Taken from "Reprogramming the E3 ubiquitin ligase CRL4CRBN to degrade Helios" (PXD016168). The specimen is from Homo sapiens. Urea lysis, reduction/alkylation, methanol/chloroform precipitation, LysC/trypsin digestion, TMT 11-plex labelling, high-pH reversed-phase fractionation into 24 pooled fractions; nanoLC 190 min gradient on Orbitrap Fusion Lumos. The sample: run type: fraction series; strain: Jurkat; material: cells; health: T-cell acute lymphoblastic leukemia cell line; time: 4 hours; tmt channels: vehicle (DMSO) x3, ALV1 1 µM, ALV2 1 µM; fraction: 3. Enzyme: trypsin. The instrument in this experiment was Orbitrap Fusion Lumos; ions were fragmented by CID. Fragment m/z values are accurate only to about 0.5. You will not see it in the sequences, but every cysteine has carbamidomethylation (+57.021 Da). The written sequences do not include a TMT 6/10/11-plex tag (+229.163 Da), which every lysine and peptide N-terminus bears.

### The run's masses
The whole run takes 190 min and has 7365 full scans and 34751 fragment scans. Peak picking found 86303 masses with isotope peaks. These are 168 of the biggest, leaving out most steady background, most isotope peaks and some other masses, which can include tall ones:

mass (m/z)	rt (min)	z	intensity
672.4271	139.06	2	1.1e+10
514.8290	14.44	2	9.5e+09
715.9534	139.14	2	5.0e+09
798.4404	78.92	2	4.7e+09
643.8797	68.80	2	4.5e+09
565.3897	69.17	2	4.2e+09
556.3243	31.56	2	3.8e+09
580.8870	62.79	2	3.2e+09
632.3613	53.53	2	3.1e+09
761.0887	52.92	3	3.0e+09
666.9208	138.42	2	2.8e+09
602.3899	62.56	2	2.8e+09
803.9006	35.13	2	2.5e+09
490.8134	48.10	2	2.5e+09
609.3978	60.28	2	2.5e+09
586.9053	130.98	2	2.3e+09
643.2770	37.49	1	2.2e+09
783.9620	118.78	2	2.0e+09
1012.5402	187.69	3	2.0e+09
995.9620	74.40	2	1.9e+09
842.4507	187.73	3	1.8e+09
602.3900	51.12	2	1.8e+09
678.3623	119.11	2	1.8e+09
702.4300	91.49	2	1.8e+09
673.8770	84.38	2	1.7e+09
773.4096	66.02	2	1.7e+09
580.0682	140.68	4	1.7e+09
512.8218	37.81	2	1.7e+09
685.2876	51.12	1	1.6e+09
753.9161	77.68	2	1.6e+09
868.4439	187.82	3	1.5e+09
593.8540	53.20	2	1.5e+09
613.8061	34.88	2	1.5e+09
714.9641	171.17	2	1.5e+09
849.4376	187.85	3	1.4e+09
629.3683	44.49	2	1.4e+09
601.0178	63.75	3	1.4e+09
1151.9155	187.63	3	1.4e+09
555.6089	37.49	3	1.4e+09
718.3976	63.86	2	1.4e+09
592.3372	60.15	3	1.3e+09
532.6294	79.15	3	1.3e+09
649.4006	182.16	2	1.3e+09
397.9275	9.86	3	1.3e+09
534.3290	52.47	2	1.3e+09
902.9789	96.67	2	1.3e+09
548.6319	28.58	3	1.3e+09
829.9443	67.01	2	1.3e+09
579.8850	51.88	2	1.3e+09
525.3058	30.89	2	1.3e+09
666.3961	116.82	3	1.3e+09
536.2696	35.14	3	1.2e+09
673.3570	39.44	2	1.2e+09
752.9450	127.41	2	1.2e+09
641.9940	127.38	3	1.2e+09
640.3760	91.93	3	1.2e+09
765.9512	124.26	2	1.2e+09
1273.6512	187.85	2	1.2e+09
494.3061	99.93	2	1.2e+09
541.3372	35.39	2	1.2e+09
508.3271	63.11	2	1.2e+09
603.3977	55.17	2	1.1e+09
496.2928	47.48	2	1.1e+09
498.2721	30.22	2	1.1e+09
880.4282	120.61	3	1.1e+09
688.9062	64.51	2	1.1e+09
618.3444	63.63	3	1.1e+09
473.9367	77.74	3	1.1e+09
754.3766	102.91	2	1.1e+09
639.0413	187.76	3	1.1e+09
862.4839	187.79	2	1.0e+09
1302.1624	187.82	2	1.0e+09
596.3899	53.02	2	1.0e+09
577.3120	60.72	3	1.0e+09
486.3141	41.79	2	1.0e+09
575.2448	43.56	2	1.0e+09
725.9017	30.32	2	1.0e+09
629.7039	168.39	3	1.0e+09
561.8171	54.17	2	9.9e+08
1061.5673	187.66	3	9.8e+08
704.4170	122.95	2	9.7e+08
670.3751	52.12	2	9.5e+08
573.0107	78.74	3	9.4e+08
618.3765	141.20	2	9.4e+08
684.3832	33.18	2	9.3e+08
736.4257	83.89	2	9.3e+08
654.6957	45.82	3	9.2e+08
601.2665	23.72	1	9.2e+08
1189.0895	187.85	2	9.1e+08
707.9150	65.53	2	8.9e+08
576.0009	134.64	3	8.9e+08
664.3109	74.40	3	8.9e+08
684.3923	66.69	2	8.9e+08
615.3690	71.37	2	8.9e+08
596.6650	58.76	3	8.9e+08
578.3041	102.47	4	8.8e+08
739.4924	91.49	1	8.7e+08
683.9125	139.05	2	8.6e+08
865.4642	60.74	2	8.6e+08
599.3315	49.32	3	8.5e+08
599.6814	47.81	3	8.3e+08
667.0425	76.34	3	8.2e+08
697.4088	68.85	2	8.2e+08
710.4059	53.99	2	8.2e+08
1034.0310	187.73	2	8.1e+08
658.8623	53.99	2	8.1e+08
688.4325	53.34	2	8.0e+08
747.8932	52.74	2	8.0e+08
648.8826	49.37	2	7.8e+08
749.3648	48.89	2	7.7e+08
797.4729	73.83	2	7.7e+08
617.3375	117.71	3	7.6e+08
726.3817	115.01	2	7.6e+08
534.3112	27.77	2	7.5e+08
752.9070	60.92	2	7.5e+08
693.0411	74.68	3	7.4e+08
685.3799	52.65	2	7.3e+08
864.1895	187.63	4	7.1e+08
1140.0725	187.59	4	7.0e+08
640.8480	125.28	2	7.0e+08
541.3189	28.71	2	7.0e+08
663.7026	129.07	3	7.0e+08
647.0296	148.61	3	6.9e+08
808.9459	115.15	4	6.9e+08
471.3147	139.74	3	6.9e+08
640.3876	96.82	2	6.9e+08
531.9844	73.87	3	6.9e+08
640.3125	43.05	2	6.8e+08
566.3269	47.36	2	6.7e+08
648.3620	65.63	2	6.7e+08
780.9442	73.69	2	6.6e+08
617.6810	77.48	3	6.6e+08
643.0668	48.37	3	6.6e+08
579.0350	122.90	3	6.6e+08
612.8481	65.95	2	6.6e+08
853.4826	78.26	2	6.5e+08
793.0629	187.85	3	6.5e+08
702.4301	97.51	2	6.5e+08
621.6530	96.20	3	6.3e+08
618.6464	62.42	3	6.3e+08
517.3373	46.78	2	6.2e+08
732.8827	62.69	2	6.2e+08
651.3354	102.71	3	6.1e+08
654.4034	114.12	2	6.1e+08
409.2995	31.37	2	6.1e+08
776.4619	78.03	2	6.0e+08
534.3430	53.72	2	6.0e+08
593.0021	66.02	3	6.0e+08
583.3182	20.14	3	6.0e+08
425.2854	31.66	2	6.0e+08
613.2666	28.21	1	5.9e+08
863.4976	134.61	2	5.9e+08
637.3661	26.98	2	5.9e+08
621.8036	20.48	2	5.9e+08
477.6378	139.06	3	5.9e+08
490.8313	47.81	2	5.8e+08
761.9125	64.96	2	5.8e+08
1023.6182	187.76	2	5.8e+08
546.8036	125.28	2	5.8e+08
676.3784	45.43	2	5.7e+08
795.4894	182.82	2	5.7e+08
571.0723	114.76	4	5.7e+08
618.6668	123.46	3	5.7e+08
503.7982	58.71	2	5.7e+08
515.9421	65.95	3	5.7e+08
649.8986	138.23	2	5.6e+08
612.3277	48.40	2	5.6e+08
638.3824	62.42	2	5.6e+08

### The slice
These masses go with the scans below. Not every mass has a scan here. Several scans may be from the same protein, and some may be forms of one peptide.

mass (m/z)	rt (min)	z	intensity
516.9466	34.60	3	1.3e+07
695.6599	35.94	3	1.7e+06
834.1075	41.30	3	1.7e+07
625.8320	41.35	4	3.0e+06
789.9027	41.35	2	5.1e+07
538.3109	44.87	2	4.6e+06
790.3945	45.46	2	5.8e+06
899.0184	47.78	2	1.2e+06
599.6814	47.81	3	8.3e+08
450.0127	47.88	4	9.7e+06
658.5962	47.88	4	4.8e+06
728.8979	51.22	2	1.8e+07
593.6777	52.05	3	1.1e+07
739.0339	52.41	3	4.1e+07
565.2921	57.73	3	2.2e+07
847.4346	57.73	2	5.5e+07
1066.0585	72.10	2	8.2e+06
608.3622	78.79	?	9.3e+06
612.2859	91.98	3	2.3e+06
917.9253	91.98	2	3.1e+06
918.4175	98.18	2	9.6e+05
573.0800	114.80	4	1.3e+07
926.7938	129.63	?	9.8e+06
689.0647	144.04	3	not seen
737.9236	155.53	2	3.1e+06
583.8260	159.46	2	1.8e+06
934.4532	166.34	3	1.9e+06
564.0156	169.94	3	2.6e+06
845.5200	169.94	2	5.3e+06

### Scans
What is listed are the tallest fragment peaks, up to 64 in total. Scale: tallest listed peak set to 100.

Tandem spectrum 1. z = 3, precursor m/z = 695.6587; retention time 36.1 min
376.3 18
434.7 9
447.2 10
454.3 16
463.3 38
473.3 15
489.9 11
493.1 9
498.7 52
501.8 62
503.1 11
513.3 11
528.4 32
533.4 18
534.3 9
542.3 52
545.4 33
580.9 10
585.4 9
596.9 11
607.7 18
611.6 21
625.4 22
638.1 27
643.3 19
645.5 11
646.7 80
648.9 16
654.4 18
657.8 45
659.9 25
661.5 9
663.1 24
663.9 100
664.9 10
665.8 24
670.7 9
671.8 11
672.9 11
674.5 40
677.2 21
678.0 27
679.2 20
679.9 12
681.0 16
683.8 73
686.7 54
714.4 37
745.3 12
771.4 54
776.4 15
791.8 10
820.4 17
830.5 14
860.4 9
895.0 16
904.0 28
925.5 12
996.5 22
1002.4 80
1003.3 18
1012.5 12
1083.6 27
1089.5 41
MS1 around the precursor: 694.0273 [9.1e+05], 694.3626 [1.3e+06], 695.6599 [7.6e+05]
Interpretation: GGALGEGPGASPCNQHSPY - high
Assignments: {"454.3": "b9-H2O(2+)", "463.3": "b9(2+)", "489.9": "b10-H2O(2+)", "498.7": "b10(2+)", "501.8": "y8(2+)", "503.1": "y4", "528.4": "b4", "533.4": "b11-H2O(2+)", "542.3": "b11(2+)", "545.4": "y9(2+)", "580.9": "y10(2+)", "585.4": "b5", "657.8": "y12(2+)", "686.7": "y13(2+)", "714.4": "b6", "745.3": "y6", "771.4": "b7", "791.8": "b15(2+)", "860.4": "b16(2+)", "904.0": "b17(2+)", "925.5": "b9", "996.5": "b10", "1002.4": "y8", "1003.3": "y8 M+1", "1083.6": "b11", "1089.5": "y9"}

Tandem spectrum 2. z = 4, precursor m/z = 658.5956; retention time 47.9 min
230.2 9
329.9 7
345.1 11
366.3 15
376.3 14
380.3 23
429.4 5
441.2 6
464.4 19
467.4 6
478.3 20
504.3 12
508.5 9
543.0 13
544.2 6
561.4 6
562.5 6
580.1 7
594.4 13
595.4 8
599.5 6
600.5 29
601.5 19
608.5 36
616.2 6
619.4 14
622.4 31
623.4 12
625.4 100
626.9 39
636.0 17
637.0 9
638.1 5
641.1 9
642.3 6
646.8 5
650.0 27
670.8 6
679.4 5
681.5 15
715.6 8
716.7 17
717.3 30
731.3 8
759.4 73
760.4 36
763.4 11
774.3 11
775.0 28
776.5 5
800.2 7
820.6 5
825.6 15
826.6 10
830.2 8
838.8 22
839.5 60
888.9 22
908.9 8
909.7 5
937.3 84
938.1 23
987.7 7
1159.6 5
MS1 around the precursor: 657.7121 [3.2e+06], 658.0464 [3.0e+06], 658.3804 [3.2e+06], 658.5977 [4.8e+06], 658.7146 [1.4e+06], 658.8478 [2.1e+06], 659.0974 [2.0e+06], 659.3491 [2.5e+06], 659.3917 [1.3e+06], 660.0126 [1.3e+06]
Interpretation: N[+0.9840]NYHPVEDACWKPGQK - medium; or NN[+0.9840]YHPVEDACWKPGQK - very low
Assignments for the leading candidate: {"329.9": "y4(2+)", "345.1": "b1", "376.3": "y1", "380.3": "b4(2+)", "441.2": "b2-H2O", "478.3": "b6(2+) or y8(3+)", "504.3": "y2", "508.5": "y5(2+)", "543.0": "b7(2+)", "561.4": "y3", "594.4": "a3", "600.5": "b8(2+)", "622.4": "b3", "623.4": "b3 M+1", "625.4": "y12(3+)", "626.9": "b9-H2O(2+)", "636.0": "b9(2+)", "670.8": "y13(3+)", "681.5": "y7(2+)", "717.3": "y8(2+)", "731.3": "a4", "759.4": "b4", "760.4": "b4 M+1", "763.4": "y15(3+)", "774.3": "y9(2+)", "830.2": "y10-H2O(2+)", "838.8": "y10(2+)", "888.9": "y11(2+)", "937.3": "y12(2+)", "987.7": "b12(2+)"}

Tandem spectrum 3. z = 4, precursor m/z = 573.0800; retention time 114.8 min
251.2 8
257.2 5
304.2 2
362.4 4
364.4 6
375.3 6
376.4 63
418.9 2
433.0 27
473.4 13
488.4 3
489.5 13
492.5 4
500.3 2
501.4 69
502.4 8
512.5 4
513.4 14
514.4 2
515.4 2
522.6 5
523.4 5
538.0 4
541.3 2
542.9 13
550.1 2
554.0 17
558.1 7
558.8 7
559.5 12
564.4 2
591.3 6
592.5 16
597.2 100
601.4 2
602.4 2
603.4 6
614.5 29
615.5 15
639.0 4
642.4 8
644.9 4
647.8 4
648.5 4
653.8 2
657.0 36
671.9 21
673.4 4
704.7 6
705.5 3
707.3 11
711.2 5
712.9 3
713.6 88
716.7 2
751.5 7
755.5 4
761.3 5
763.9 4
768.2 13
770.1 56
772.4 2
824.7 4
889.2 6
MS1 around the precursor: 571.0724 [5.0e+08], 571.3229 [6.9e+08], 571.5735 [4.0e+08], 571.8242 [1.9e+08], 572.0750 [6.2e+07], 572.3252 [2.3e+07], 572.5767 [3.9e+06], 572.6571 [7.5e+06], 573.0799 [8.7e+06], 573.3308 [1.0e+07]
Interpretation: VGDIHILEVTNNLEHK - high
Assignments: {"251.2": "b3(2+)", "376.4": "y1", "433.0": "b6(2+)", "473.4": "a3", "489.5": "b7(2+)", "501.4": "b3", "502.4": "b3 M+1", "513.4": "y2", "514.4": "y2 M+1", "542.9": "y7(2+)", "554.0": "b8(2+)", "559.5": "y12(3+)", "592.5": "y8(2+)", "597.2": "y13(3+)", "614.5": "b4", "615.5": "b4 M+1", "642.4": "y3", "657.0": "y9(2+)", "713.6": "y10(2+)", "751.5": "b5", "755.5": "y4", "768.2": "b12(2+)", "770.1": "y11(2+)", "824.7": "b13(2+)", "889.2": "b14(2+)"}

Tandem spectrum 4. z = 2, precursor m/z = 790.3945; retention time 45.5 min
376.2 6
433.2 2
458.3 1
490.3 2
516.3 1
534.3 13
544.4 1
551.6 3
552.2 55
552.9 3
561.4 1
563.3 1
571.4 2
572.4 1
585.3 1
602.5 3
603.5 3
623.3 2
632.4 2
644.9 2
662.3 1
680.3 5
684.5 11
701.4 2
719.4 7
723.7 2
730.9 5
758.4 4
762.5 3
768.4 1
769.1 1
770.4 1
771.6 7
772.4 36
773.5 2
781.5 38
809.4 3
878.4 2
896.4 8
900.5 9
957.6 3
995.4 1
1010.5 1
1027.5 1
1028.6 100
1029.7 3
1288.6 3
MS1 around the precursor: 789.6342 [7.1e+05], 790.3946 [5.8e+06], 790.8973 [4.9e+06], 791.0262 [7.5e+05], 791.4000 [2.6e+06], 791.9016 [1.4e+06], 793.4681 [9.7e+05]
Interpretation: VQQVSEGAPYN[+0.9840]GT - fairly high
Assignments: {"534.3": "y5-H2O", "552.2": "y5", "623.3": "y6", "680.3": "y7", "684.5": "b4", "771.6": "b5", "781.5": "parent-H2O(2+)", "809.4": "y8", "896.4": "y9", "900.5": "b6", "957.6": "b7", "1028.6": "b8", "1029.7": "b8 M+1", "1288.6": "b10"}

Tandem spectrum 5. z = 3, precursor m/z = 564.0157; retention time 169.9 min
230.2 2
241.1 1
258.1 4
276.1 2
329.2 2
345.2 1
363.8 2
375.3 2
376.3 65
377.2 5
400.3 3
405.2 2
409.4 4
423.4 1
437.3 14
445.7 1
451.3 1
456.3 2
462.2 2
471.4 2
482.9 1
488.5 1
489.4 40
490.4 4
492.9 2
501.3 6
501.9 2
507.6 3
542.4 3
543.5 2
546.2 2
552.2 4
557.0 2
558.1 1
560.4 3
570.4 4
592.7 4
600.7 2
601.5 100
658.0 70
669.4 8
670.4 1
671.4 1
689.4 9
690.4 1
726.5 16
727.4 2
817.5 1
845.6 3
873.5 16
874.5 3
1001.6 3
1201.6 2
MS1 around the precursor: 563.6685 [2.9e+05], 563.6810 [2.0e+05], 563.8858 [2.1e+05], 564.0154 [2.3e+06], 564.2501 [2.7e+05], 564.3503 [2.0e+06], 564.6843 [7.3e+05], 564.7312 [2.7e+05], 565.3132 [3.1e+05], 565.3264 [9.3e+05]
Interpretation: LLNVGFQEALK - high
Assignments: {"376.3": "y1", "377.2": "y1 M+1", "400.3": "y5-H2O(2+)", "409.4": "y5(2+)", "437.3": "b6(2+)", "489.4": "y2", "490.4": "y2 M+1", "501.3": "b7(2+)", "560.4": "y3", "570.4": "b3", "601.5": "b9(2+)", "658.0": "b10(2+)", "669.4": "b4", "670.4": "b4 M+1", "689.4": "y4", "690.4": "y4 M+1", "726.5": "b5", "727.4": "b5 M+1", "817.5": "y5", "873.5": "b6", "874.5": "b6 M+1", "1001.6": "b7"}

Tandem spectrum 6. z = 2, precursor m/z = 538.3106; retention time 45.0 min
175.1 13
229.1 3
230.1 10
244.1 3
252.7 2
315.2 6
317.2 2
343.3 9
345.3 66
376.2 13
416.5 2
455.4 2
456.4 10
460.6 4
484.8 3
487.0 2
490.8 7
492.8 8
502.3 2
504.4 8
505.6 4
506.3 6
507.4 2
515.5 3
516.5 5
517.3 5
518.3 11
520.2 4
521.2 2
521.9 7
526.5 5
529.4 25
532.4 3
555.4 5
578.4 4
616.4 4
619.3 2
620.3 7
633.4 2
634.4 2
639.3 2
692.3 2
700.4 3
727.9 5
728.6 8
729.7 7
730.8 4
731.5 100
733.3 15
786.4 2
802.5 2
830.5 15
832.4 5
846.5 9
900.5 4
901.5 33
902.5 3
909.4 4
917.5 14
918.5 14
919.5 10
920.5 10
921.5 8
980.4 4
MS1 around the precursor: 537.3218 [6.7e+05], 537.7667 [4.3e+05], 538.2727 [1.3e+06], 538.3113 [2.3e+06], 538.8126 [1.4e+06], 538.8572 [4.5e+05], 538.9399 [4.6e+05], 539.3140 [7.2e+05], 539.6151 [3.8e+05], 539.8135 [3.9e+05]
Interpretation: LICDVAR - high
Assignments: {"175.1": "y1", "229.1": "y2-NH3", "315.2": "a1", "343.3": "b1", "345.3": "y3", "456.4": "b2", "529.4": "parent-H2O(2+)", "616.4": "b3", "620.3": "y5", "731.5": "b4", "733.3": "y6", "802.5": "a5", "830.5": "b5", "901.5": "b6", "902.5": "b6 M+1"}

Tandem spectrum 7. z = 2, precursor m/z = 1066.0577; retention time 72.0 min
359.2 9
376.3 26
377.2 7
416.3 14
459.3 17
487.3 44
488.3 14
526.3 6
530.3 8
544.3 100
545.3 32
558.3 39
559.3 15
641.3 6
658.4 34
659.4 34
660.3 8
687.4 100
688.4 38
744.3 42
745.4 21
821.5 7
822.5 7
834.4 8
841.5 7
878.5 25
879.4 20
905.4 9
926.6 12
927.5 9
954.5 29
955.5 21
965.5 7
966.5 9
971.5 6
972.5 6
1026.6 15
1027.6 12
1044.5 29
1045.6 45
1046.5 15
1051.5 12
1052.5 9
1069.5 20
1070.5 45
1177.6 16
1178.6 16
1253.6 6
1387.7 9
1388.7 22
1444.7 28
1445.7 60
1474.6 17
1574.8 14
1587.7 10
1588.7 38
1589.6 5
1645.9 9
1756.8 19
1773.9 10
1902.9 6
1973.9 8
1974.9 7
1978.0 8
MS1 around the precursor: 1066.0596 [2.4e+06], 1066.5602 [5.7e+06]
Interpretation: EGAAEGPLDPSGYNPAK - high
Assignments: {"359.2": "b1", "376.3": "y1", "377.2": "y1 M+1", "416.3": "b2", "459.3": "a3", "487.3": "b3", "488.3": "b3 M+1", "526.3": "y3-H2O", "530.3": "a4", "544.3": "y3", "545.3": "y3 M+1", "558.3": "b4", "559.3": "b4 M+1", "641.3": "y4-NH3", "658.4": "y4", "687.4": "b5", "688.4": "b5 M+1", "744.3": "b6", "745.4": "b6 M+1", "821.5": "y5", "841.5": "b7", "878.5": "y6", "954.5": "b8", "955.5": "b8 M+1", "965.5": "y7", "1044.5": "y8-H2O", "1045.6": "y8-NH3", "1046.5": "y8-NH3 M+1", "1051.5": "b9-H2O", "1052.5": "b9-H2O M+1", "1069.5": "b9", "1177.6": "y9", "1253.6": "b11", "1387.7": "y11", "1444.7": "y12", "1587.7": "b14"}

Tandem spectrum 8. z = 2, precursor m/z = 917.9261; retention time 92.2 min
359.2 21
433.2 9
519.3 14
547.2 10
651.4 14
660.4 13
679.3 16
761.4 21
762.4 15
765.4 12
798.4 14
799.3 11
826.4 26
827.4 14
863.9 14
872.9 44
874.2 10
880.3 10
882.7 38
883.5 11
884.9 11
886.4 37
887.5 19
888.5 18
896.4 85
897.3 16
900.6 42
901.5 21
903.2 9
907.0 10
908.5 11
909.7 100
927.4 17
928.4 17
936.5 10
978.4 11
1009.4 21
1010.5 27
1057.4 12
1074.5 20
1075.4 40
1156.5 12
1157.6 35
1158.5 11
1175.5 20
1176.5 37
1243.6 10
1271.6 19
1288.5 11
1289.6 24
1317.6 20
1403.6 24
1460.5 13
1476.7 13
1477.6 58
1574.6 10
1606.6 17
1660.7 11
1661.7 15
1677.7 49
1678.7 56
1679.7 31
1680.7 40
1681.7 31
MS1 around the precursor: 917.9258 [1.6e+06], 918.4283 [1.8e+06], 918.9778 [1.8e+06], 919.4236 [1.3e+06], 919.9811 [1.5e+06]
Interpretation: ECCFTFTLNGNSR - high
Assignments: {"359.2": "b1", "433.2": "y4", "519.3": "b2", "547.2": "y5", "651.4": "a3", "660.4": "y6", "679.3": "b3", "761.4": "y7", "798.4": "a4", "826.4": "b4", "827.4": "b4 M+1", "908.5": "y8", "927.4": "b5", "1009.4": "y9", "1074.5": "b6", "1156.5": "y10", "1157.6": "b7-H2O", "1158.5": "b7-H2O M+1", "1175.5": "b7", "1288.5": "b8", "1476.7": "y12", "1660.7": "b12"}

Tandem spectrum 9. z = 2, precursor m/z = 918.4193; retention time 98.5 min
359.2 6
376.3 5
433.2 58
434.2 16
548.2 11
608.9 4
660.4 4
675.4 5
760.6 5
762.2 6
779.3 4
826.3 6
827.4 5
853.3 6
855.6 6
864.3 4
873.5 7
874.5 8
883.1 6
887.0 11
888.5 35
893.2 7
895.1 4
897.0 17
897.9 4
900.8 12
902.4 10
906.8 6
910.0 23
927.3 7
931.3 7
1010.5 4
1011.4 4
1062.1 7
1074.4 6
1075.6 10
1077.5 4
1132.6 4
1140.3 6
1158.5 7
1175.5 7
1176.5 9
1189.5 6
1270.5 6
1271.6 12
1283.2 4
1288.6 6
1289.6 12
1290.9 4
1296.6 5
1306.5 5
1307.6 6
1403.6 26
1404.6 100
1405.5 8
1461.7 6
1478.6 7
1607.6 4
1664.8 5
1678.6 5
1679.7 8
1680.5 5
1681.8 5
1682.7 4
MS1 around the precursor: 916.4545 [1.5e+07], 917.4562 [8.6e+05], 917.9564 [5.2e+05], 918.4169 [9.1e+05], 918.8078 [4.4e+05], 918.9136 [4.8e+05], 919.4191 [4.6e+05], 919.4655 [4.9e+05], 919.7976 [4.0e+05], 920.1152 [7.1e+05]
Compared with scan 8, the neutral mass is about 0.99 Da heavier. Shared peaks include that scan's b4, b5, b6, b7, b8 and y4.
Interpretation: ECCFTFTLN[+0.9840]GNSR - high
Assignments: {"376.3": "y3", "433.2": "y4", "434.2": "y4 M+1", "548.2": "y5", "762.2": "y7", "826.3": "b4", "927.3": "b5", "1010.5": "y9", "1074.4": "b6", "1175.5": "b7", "1270.5": "b8-H2O", "1271.6": "b8-NH3", "1288.6": "b8", "1403.6": "b9"}

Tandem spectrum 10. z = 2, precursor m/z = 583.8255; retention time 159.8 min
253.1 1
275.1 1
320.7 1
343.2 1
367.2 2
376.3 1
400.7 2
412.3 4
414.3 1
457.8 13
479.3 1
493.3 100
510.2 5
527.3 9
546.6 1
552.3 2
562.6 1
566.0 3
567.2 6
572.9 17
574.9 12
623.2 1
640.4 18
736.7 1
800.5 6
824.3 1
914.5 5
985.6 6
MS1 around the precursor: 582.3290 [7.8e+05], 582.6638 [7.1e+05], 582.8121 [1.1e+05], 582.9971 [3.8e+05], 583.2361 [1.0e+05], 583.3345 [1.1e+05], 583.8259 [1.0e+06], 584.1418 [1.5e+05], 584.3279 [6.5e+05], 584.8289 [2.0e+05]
Interpretation: IALLCNAY - high
Assignments: {"253.1": "y2", "343.2": "b1", "414.3": "b2", "510.2": "y4-NH3", "527.3": "b3 or y4", "574.9": "parent-H2O(2+)", "640.4": "b4", "800.5": "b5", "914.5": "b6", "985.6": "b7"}

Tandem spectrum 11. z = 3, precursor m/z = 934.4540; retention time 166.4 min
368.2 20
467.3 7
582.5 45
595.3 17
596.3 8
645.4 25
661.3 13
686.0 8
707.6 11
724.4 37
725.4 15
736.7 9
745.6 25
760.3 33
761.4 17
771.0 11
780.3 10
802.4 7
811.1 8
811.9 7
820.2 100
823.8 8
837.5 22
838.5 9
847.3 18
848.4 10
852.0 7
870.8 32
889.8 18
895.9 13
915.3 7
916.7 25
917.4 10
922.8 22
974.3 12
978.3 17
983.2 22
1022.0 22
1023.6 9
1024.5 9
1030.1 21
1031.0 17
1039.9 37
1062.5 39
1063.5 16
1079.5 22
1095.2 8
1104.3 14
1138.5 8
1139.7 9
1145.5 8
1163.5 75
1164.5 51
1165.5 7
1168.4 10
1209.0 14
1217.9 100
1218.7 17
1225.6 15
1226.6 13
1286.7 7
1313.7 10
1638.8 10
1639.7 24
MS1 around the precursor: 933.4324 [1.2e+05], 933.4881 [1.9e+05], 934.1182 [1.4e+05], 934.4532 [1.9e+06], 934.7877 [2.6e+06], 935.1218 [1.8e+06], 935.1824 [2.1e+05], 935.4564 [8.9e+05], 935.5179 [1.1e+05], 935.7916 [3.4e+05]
Interpretation: GDGSDVSSQTPQTSSDWLEQVHLV - high
Assignments: {"368.2": "y3", "467.3": "y4", "582.5": "b10(2+)", "595.3": "y5", "596.3": "y5 M+1", "661.3": "b5", "686.0": "b12-H2O(2+)", "707.6": "y12(2+)", "724.4": "y6", "725.4": "y6 M+1", "745.6": "b13(2+)", "760.3": "b6", "761.4": "b6 M+1", "820.2": "y14(2+)", "837.5": "y7", "838.5": "y7 M+1", "847.3": "b7", "848.4": "b7 M+1", "870.8": "y15(2+)", "889.8": "b16(2+)", "978.3": "y17(2+)", "983.2": "b17(2+)", "1022.0": "y18(2+)", "1023.6": "y8", "1039.9": "b18(2+)", "1062.5": "b9", "1063.5": "b9 M+1", "1095.2": "b19-H2O(2+)", "1104.3": "b19(2+)", "1138.5": "y9", "1145.5": "b10-H2O", "1163.5": "b10", "1164.5": "b10 M+1", "1168.4": "b20(2+)", "1217.9": "b21(2+)", "1225.6": "y10", "1226.6": "y10 M+1", "1638.8": "y14"}

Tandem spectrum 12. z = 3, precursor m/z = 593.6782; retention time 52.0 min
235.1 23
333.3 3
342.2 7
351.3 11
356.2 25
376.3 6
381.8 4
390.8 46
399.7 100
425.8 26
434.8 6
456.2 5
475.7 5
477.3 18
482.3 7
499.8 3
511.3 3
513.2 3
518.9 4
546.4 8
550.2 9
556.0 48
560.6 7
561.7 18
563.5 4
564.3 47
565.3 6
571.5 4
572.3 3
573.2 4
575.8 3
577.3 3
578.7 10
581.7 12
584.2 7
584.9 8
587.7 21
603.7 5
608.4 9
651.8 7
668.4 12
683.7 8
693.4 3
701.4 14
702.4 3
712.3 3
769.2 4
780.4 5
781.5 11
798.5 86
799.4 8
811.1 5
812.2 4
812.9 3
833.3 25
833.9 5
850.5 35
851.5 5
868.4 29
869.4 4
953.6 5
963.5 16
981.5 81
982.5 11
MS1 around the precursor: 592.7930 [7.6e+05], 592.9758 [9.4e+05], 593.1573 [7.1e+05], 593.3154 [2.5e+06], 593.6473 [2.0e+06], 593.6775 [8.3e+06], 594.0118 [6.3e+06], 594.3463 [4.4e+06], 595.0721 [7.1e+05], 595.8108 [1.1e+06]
Interpretation: GAVD[-18.0106]GGLSIPHSTK - medium
Assignments: {"351.3": "y4(2+)", "376.3": "y1", "399.7": "y5(2+)", "425.8": "b8-H2O(2+)", "434.8": "b8(2+)", "477.3": "y2", "499.8": "y7(2+)", "546.4": "y3-H2O", "556.0": "y8(2+)", "564.3": "y3", "565.3": "y3 M+1", "584.9": "y9(2+)", "587.7": "parent-H2O(3+)", "608.4": "b11(2+)", "651.8": "b12(2+)", "668.4": "b6", "701.4": "y4", "780.4": "y5-H2O", "781.5": "b7", "798.5": "y5", "799.4": "y5 M+1", "850.5": "b8-H2O", "851.5": "b8-H2O M+1", "868.4": "b8", "869.4": "b8 M+1", "963.5": "b9-H2O", "981.5": "b9", "982.5": "b9 M+1"}

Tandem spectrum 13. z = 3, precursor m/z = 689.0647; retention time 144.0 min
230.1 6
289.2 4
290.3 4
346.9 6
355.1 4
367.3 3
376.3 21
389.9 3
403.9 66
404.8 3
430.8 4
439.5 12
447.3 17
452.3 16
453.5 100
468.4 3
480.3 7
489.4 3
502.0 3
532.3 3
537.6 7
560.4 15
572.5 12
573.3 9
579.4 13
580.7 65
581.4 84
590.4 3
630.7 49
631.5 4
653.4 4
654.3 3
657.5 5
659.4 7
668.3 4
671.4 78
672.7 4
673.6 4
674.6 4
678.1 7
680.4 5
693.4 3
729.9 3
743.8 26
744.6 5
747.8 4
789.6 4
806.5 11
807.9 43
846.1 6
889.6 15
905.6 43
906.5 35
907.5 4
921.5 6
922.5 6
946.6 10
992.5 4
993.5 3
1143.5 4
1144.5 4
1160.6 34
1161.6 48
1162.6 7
Interpretation: HIVLNVPAADLLQYNR - high
Assignments: {"289.2": "y2", "346.9": "b4(2+)", "367.3": "b1", "403.9": "b5(2+) or y6(2+)", "452.3": "y3", "453.5": "b6(2+)", "480.3": "b2", "532.3": "y9(2+)", "537.6": "b8(2+)", "573.3": "b9(2+)", "579.4": "b3", "580.7": "y10(2+)", "630.7": "b10(2+) or y11(2+)", "693.4": "y5", "743.8": "b12(2+) or y13(2+)", "806.5": "b5 or y6", "807.9": "b13(2+)", "905.6": "b6", "921.5": "y7", "992.5": "y8", "1160.6": "y10"}

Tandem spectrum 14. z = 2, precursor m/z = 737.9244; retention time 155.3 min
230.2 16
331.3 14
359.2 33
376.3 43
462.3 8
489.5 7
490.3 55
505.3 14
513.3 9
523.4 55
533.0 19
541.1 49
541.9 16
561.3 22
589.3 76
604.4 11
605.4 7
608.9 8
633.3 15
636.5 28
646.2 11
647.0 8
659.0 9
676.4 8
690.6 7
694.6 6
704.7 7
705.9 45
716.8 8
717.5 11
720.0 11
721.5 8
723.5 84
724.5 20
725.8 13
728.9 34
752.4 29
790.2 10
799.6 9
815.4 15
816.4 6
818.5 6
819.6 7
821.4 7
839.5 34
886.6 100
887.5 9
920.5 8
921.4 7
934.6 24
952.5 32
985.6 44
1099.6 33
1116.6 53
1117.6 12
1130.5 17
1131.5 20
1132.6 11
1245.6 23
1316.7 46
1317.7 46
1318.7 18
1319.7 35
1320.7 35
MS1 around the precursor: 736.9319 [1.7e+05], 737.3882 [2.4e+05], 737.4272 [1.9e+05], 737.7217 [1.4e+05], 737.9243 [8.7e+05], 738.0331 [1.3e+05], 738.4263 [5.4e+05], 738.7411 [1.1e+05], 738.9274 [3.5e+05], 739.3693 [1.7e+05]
Interpretation: EMVYSLFK - high
Assignments: {"331.3": "a1", "359.2": "b1", "376.3": "y1", "462.3": "a2", "490.3": "b2", "505.3": "y2-H2O", "523.4": "y2", "561.3": "a3", "589.3": "b3", "636.5": "y3", "723.5": "y4", "724.5": "y4 M+1", "728.9": "parent-H2O(2+)", "752.4": "b4", "821.4": "b5-H2O", "839.5": "b5", "886.6": "y5", "887.5": "y5 M+1", "934.6": "b6-H2O", "952.5": "b6", "985.6": "y6", "1099.6": "b7", "1116.6": "y7", "1117.6": "y7 M+1"}

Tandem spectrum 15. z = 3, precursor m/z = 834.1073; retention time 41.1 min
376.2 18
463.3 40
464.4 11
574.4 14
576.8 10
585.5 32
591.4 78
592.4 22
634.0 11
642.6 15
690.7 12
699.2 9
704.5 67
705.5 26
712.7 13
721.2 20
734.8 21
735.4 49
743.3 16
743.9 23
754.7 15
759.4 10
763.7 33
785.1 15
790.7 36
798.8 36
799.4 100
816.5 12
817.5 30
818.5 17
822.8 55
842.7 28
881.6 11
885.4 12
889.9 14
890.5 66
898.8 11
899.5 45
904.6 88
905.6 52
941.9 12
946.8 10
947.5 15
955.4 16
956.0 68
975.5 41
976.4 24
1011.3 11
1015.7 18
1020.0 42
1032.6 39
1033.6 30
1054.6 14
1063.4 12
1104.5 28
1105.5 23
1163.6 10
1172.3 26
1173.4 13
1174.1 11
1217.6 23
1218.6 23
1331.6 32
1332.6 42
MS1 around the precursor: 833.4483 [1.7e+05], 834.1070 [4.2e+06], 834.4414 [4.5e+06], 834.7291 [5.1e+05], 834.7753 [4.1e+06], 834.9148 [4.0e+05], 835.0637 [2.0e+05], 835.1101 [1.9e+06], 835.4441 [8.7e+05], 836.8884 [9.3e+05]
Interpretation: QNESATDEINHQSLIQSK - high
Assignments: {"376.2": "y1", "463.3": "y2", "464.4": "y2 M+1", "574.4": "y3-NH3", "585.5": "y8(2+)", "591.4": "y3", "592.4": "y3 M+1", "642.6": "y9(2+)", "699.2": "y10(2+)", "704.5": "y4", "705.5": "y4 M+1", "734.8": "b11(2+)", "759.4": "b5", "763.7": "y11(2+)", "798.8": "b12(2+)", "817.5": "y5", "818.5": "y5 M+1", "842.7": "b13(2+)", "904.6": "y6", "905.6": "y6 M+1", "955.4": "b15(2+)", "975.5": "b7", "976.4": "b7 M+1", "1032.6": "y7", "1033.6": "y7 M+1", "1104.5": "b8", "1105.5": "b8 M+1", "1217.6": "b9", "1331.6": "b10"}

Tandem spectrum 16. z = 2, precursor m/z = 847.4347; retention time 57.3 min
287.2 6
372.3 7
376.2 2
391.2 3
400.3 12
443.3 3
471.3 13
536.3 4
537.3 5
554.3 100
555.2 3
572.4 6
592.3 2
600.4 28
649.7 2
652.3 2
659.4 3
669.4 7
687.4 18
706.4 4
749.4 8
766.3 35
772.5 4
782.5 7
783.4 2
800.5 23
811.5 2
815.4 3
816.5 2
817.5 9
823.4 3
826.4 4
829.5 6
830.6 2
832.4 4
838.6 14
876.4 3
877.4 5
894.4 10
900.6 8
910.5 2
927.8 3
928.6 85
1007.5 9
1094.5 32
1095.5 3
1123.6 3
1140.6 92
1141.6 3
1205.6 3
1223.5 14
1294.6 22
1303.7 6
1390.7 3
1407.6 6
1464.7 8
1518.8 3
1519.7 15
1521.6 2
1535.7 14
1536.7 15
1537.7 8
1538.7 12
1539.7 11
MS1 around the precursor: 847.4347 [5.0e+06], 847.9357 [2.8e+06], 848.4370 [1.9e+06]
Interpretation: GLAESLQPDYSER - high
Assignments: {"372.3": "a2", "391.2": "y3", "400.3": "b2", "443.3": "a3", "471.3": "b3", "536.3": "y4-H2O", "537.3": "y4-NH3", "554.3": "y4", "555.2": "y4 M+1", "572.4": "a4", "600.4": "b4", "652.3": "y5-NH3", "659.4": "a5", "687.4": "b5", "749.4": "y6-NH3", "766.3": "y6", "772.5": "a6", "782.5": "b6-H2O", "783.4": "b6-H2O M+1", "800.5": "b6", "838.6": "parent-H2O(2+)", "876.4": "y7-H2O", "877.4": "y7-NH3", "894.4": "y7", "900.6": "a7", "910.5": "b7-H2O", "928.6": "b7", "1007.5": "y8", "1094.5": "y9", "1095.5": "y9 M+1", "1123.6": "b9-NH3", "1140.6": "b9", "1141.6": "b9 M+1", "1205.6": "y10-H2O", "1223.5": "y10", "1294.6": "y11", "1303.7": "b10", "1407.6": "y12", "1519.7": "b12"}

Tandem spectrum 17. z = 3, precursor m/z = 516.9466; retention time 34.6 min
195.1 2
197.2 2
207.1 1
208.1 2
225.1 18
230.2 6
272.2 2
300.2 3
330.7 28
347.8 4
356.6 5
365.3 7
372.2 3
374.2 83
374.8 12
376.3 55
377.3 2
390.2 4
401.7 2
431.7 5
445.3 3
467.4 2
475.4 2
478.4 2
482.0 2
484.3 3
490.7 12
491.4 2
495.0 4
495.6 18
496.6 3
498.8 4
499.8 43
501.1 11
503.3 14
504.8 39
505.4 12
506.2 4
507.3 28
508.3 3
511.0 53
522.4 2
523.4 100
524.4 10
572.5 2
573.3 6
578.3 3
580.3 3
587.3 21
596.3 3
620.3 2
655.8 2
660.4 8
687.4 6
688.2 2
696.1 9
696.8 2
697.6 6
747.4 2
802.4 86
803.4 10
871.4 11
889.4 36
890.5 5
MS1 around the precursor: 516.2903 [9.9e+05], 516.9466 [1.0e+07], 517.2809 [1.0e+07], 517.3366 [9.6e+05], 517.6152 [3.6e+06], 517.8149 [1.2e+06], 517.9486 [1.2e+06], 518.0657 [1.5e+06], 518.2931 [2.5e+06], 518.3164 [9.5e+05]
Interpretation: CLPSDSHFK - high
Assignments: {"330.7": "y3(2+)", "374.2": "y4(2+)", "376.3": "y1", "377.3": "y1 M+1", "390.2": "b1", "431.7": "y5(2+)", "445.3": "b6(2+)", "503.3": "b2", "504.8": "b7-H2O(2+)", "511.0": "parent-H2O(3+)", "523.4": "y2", "524.4": "y2 M+1", "580.3": "y8(2+)", "587.3": "b8(2+)", "660.4": "y3", "687.4": "b4", "747.4": "y4", "802.4": "b5", "803.4": "b5 M+1", "871.4": "b6-H2O", "889.4": "b6", "890.5": "b6 M+1"}

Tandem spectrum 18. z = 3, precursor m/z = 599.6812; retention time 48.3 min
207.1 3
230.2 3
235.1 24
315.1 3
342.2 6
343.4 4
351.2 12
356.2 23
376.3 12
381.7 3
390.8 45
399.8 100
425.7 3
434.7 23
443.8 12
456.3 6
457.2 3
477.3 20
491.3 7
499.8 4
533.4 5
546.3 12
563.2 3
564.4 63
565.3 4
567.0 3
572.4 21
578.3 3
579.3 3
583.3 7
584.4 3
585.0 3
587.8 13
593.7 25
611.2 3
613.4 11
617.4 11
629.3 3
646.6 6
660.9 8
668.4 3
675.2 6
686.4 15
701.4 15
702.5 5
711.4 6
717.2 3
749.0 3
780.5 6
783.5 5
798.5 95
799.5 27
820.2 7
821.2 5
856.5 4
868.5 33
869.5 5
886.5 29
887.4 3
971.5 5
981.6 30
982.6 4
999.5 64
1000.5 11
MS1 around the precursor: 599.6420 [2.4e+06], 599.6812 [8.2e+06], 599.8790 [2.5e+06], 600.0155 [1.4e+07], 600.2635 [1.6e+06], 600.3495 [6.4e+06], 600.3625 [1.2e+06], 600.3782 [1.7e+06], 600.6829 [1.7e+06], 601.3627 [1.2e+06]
Interpretation: GAVDGGLSIPHSTK - high
Assignments: {"351.2": "y4(2+)", "376.3": "y1", "399.8": "y5(2+)", "434.7": "b8-H2O(2+)", "443.8": "b8(2+)", "456.3": "y6(2+)", "477.3": "y2", "499.8": "y7(2+)", "546.3": "y3-H2O", "564.4": "y3", "565.3": "y3 M+1", "572.4": "b4", "585.0": "y9(2+)", "593.7": "parent-H2O(3+)", "613.4": "y10(2+)", "617.4": "b11(2+)", "629.3": "b5", "660.9": "b12(2+)", "668.4": "b6-H2O", "686.4": "b6", "701.4": "y4", "702.5": "y4 M+1", "780.5": "y5-H2O", "798.5": "y5", "868.5": "b8-H2O", "869.5": "b8-H2O M+1", "886.5": "b8", "887.4": "b8 M+1", "981.6": "b9-H2O or y7-NH3", "999.5": "b9", "1000.5": "b9 M+1"}

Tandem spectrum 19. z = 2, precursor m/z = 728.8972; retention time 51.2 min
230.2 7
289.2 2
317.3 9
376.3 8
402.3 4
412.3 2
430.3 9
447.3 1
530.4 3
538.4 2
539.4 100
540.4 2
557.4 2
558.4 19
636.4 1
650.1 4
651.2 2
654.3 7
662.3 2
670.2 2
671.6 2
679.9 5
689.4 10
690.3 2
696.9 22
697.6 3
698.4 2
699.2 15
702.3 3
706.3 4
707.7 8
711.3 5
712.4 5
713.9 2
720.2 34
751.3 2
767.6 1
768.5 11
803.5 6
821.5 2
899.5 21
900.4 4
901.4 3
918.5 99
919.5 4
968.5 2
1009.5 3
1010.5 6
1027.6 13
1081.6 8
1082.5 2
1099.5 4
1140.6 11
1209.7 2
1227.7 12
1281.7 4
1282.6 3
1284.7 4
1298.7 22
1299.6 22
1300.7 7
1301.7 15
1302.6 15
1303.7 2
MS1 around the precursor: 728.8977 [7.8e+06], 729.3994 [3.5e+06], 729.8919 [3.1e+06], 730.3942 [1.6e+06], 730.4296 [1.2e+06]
Interpretation: SLQMNDYK - high
Assignments: {"289.2": "a1", "317.3": "b1", "376.3": "y1", "402.3": "a2", "430.3": "b2", "530.4": "a3", "539.4": "y2", "558.4": "b3", "654.3": "y3", "689.4": "b4", "690.3": "b4 M+1", "720.2": "parent-H2O(2+)", "751.3": "y4-NH3", "768.5": "y4", "803.5": "b5", "899.5": "y5", "918.5": "b6", "919.5": "b6 M+1", "1009.5": "y6-H2O", "1010.5": "y6-NH3", "1027.6": "y6", "1081.6": "b7", "1082.5": "b7 M+1", "1140.6": "y7"}

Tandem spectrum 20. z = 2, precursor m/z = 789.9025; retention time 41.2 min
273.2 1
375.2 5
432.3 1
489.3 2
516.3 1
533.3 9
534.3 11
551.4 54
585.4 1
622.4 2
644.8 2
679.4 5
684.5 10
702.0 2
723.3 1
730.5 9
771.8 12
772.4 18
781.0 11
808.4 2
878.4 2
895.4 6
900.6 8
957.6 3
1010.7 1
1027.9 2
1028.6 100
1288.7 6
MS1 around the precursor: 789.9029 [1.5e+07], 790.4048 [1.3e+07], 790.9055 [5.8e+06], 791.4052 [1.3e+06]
Compared with scan 4, the neutral mass is about 0.98 Da lighter. Recurring here: that scan's b4, b6, b7, b8 and b10.
Interpretation: VQQVSEGAPYNGT - high
Assignments: {"273.2": "y3-H2O", "533.3": "y5-H2O", "534.3": "y5-NH3", "551.4": "y5", "585.4": "b3", "622.4": "y6", "679.4": "y7", "684.5": "b4", "781.0": "parent-H2O(2+)", "808.4": "y8", "878.4": "y9-NH3", "895.4": "y9", "900.6": "b6", "957.6": "b7", "1010.7": "b8-H2O", "1028.6": "b8", "1288.7": "b10"}

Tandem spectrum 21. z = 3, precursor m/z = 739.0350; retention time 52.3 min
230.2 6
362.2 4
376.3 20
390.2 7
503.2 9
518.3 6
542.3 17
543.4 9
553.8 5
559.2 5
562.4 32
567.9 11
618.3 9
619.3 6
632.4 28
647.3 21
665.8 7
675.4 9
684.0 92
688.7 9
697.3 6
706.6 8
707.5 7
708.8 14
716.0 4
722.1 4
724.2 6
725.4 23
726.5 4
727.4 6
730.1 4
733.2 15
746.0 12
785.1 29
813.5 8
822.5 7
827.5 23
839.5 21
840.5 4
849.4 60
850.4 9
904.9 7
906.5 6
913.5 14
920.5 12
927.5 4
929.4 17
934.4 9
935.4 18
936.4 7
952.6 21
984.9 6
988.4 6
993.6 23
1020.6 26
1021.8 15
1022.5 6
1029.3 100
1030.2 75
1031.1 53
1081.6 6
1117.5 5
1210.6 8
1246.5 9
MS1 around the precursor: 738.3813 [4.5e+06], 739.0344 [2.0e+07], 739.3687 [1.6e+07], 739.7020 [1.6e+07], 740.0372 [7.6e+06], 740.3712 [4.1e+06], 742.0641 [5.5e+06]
Interpretation: CQESDREELNYWK - high
Assignments: {"362.2": "a1", "376.3": "y1", "390.2": "b1", "503.2": "b6(2+)", "518.3": "b2", "562.4": "y2", "567.9": "b7(2+)", "632.4": "b8(2+)", "647.3": "b3", "684.0": "y8(2+)", "688.7": "b9(2+)", "725.4": "y3", "726.5": "y3 M+1", "733.2": "parent-H2O(3+)", "746.0": "b10(2+)", "785.1": "y10(2+)", "822.5": "y4-NH3", "827.5": "b11(2+)", "839.5": "y4", "849.4": "b5 or y11(2+)", "913.5": "y12(2+)", "920.5": "b12(2+)", "935.4": "y5-NH3", "936.4": "y5-NH3 M+1", "952.6": "y5", "988.4": "b6-NH3", "1081.6": "y6", "1117.5": "b7-NH3", "1210.6": "y7", "1246.5": "b8-NH3"}

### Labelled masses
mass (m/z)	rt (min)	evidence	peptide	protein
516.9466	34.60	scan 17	CLPSDSHFK	FAM111B
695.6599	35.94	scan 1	GGALGEGPGASPCNQHSPY	IL2RG
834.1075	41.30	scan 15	QNESATDEINHQSLIQSK	FAM111B
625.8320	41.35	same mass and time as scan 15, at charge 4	QNESATDEINHQSLIQSK	FAM111B
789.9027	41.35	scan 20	VQQVSEGAPYNGT	TTI2
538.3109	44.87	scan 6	LICDVAR	TTI2
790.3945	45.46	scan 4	VQQVSEGAPYN[+0.9840]GT	TTI2
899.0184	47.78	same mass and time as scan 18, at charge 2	GAVDGGLSIPHSTK	RPL5
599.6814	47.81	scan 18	GAVDGGLSIPHSTK	RPL5
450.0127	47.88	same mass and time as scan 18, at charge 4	GAVDGGLSIPHSTK	RPL5
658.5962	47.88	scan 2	N[+0.9840]NYHPVEDACWKPGQK (site uncertain)	LIG1
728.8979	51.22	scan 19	SLQMNDYK	MED23
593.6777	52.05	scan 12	GAVD[-18.0106]GGLSIPHSTK (uncertain)	RPL5, if the peptide is right
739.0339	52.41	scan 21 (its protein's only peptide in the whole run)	CQESDREELNYWK	CBFA2T2 (rests on one peptide)
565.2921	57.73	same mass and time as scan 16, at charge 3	GLAESLQPDYSER	IL2RG
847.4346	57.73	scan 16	GLAESLQPDYSER	IL2RG
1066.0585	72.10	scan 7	EGAAEGPLDPSGYNPAK	LIG1
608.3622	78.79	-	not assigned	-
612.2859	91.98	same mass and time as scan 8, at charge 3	ECCFTFTLNGNSR	FAM111B
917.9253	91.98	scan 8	ECCFTFTLNGNSR	FAM111B
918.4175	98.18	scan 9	ECCFTFTLN[+0.9840]GNSR	FAM111B
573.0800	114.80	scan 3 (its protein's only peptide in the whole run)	VGDIHILEVTNNLEHK	ZBTB5 (rests on one peptide)
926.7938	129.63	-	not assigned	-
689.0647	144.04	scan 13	HIVLNVPAADLLQYNR	TTI2
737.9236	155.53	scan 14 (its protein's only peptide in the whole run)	EMVYSLFK	DIPK1A (rests on one peptide)
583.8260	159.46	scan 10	IALLCNAY	MED23
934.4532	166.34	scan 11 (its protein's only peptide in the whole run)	GDGSDVSSQTPQTSSDWLEQVHLV	ANKIB1 (rests on one peptide)
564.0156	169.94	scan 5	LLNVGFQEALK	B4GALT1
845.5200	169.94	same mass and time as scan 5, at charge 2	LLNVGFQEALK	B4GALT1

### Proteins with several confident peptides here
- Scans 1 and 16: 2 peptides of Cytokine receptor common subunit gamma (IL2RG, P31785). These scans cover residues 316-328 and 339-357 of its 369 residues.
- Scans 2 and 7: 2 peptides of DNA ligase 1 (LIG1, P18858). These scans cover residues 254-286 of its 919 residues.
- Scans 4, 6, 13 and 20: 3 peptides of TELO2-interacting protein 2 (TTI2, Q6NXR4). These scans cover residues 273-288, 435-441 and 496-508 of its 508 residues.
- Scans 8, 9, 15 and 17: 3 peptides of Serine protease FAM111B (FAM111B, Q6SJ93). These scans cover residues 78-90, 149-157 and 285-302 of its 734 residues.
- Scans 10 and 19: 2 peptides of Mediator of RNA polymerase II transcription subunit 23 (MED23, Q9ULK4). These scans cover residues 466-481 of its 1368 residues.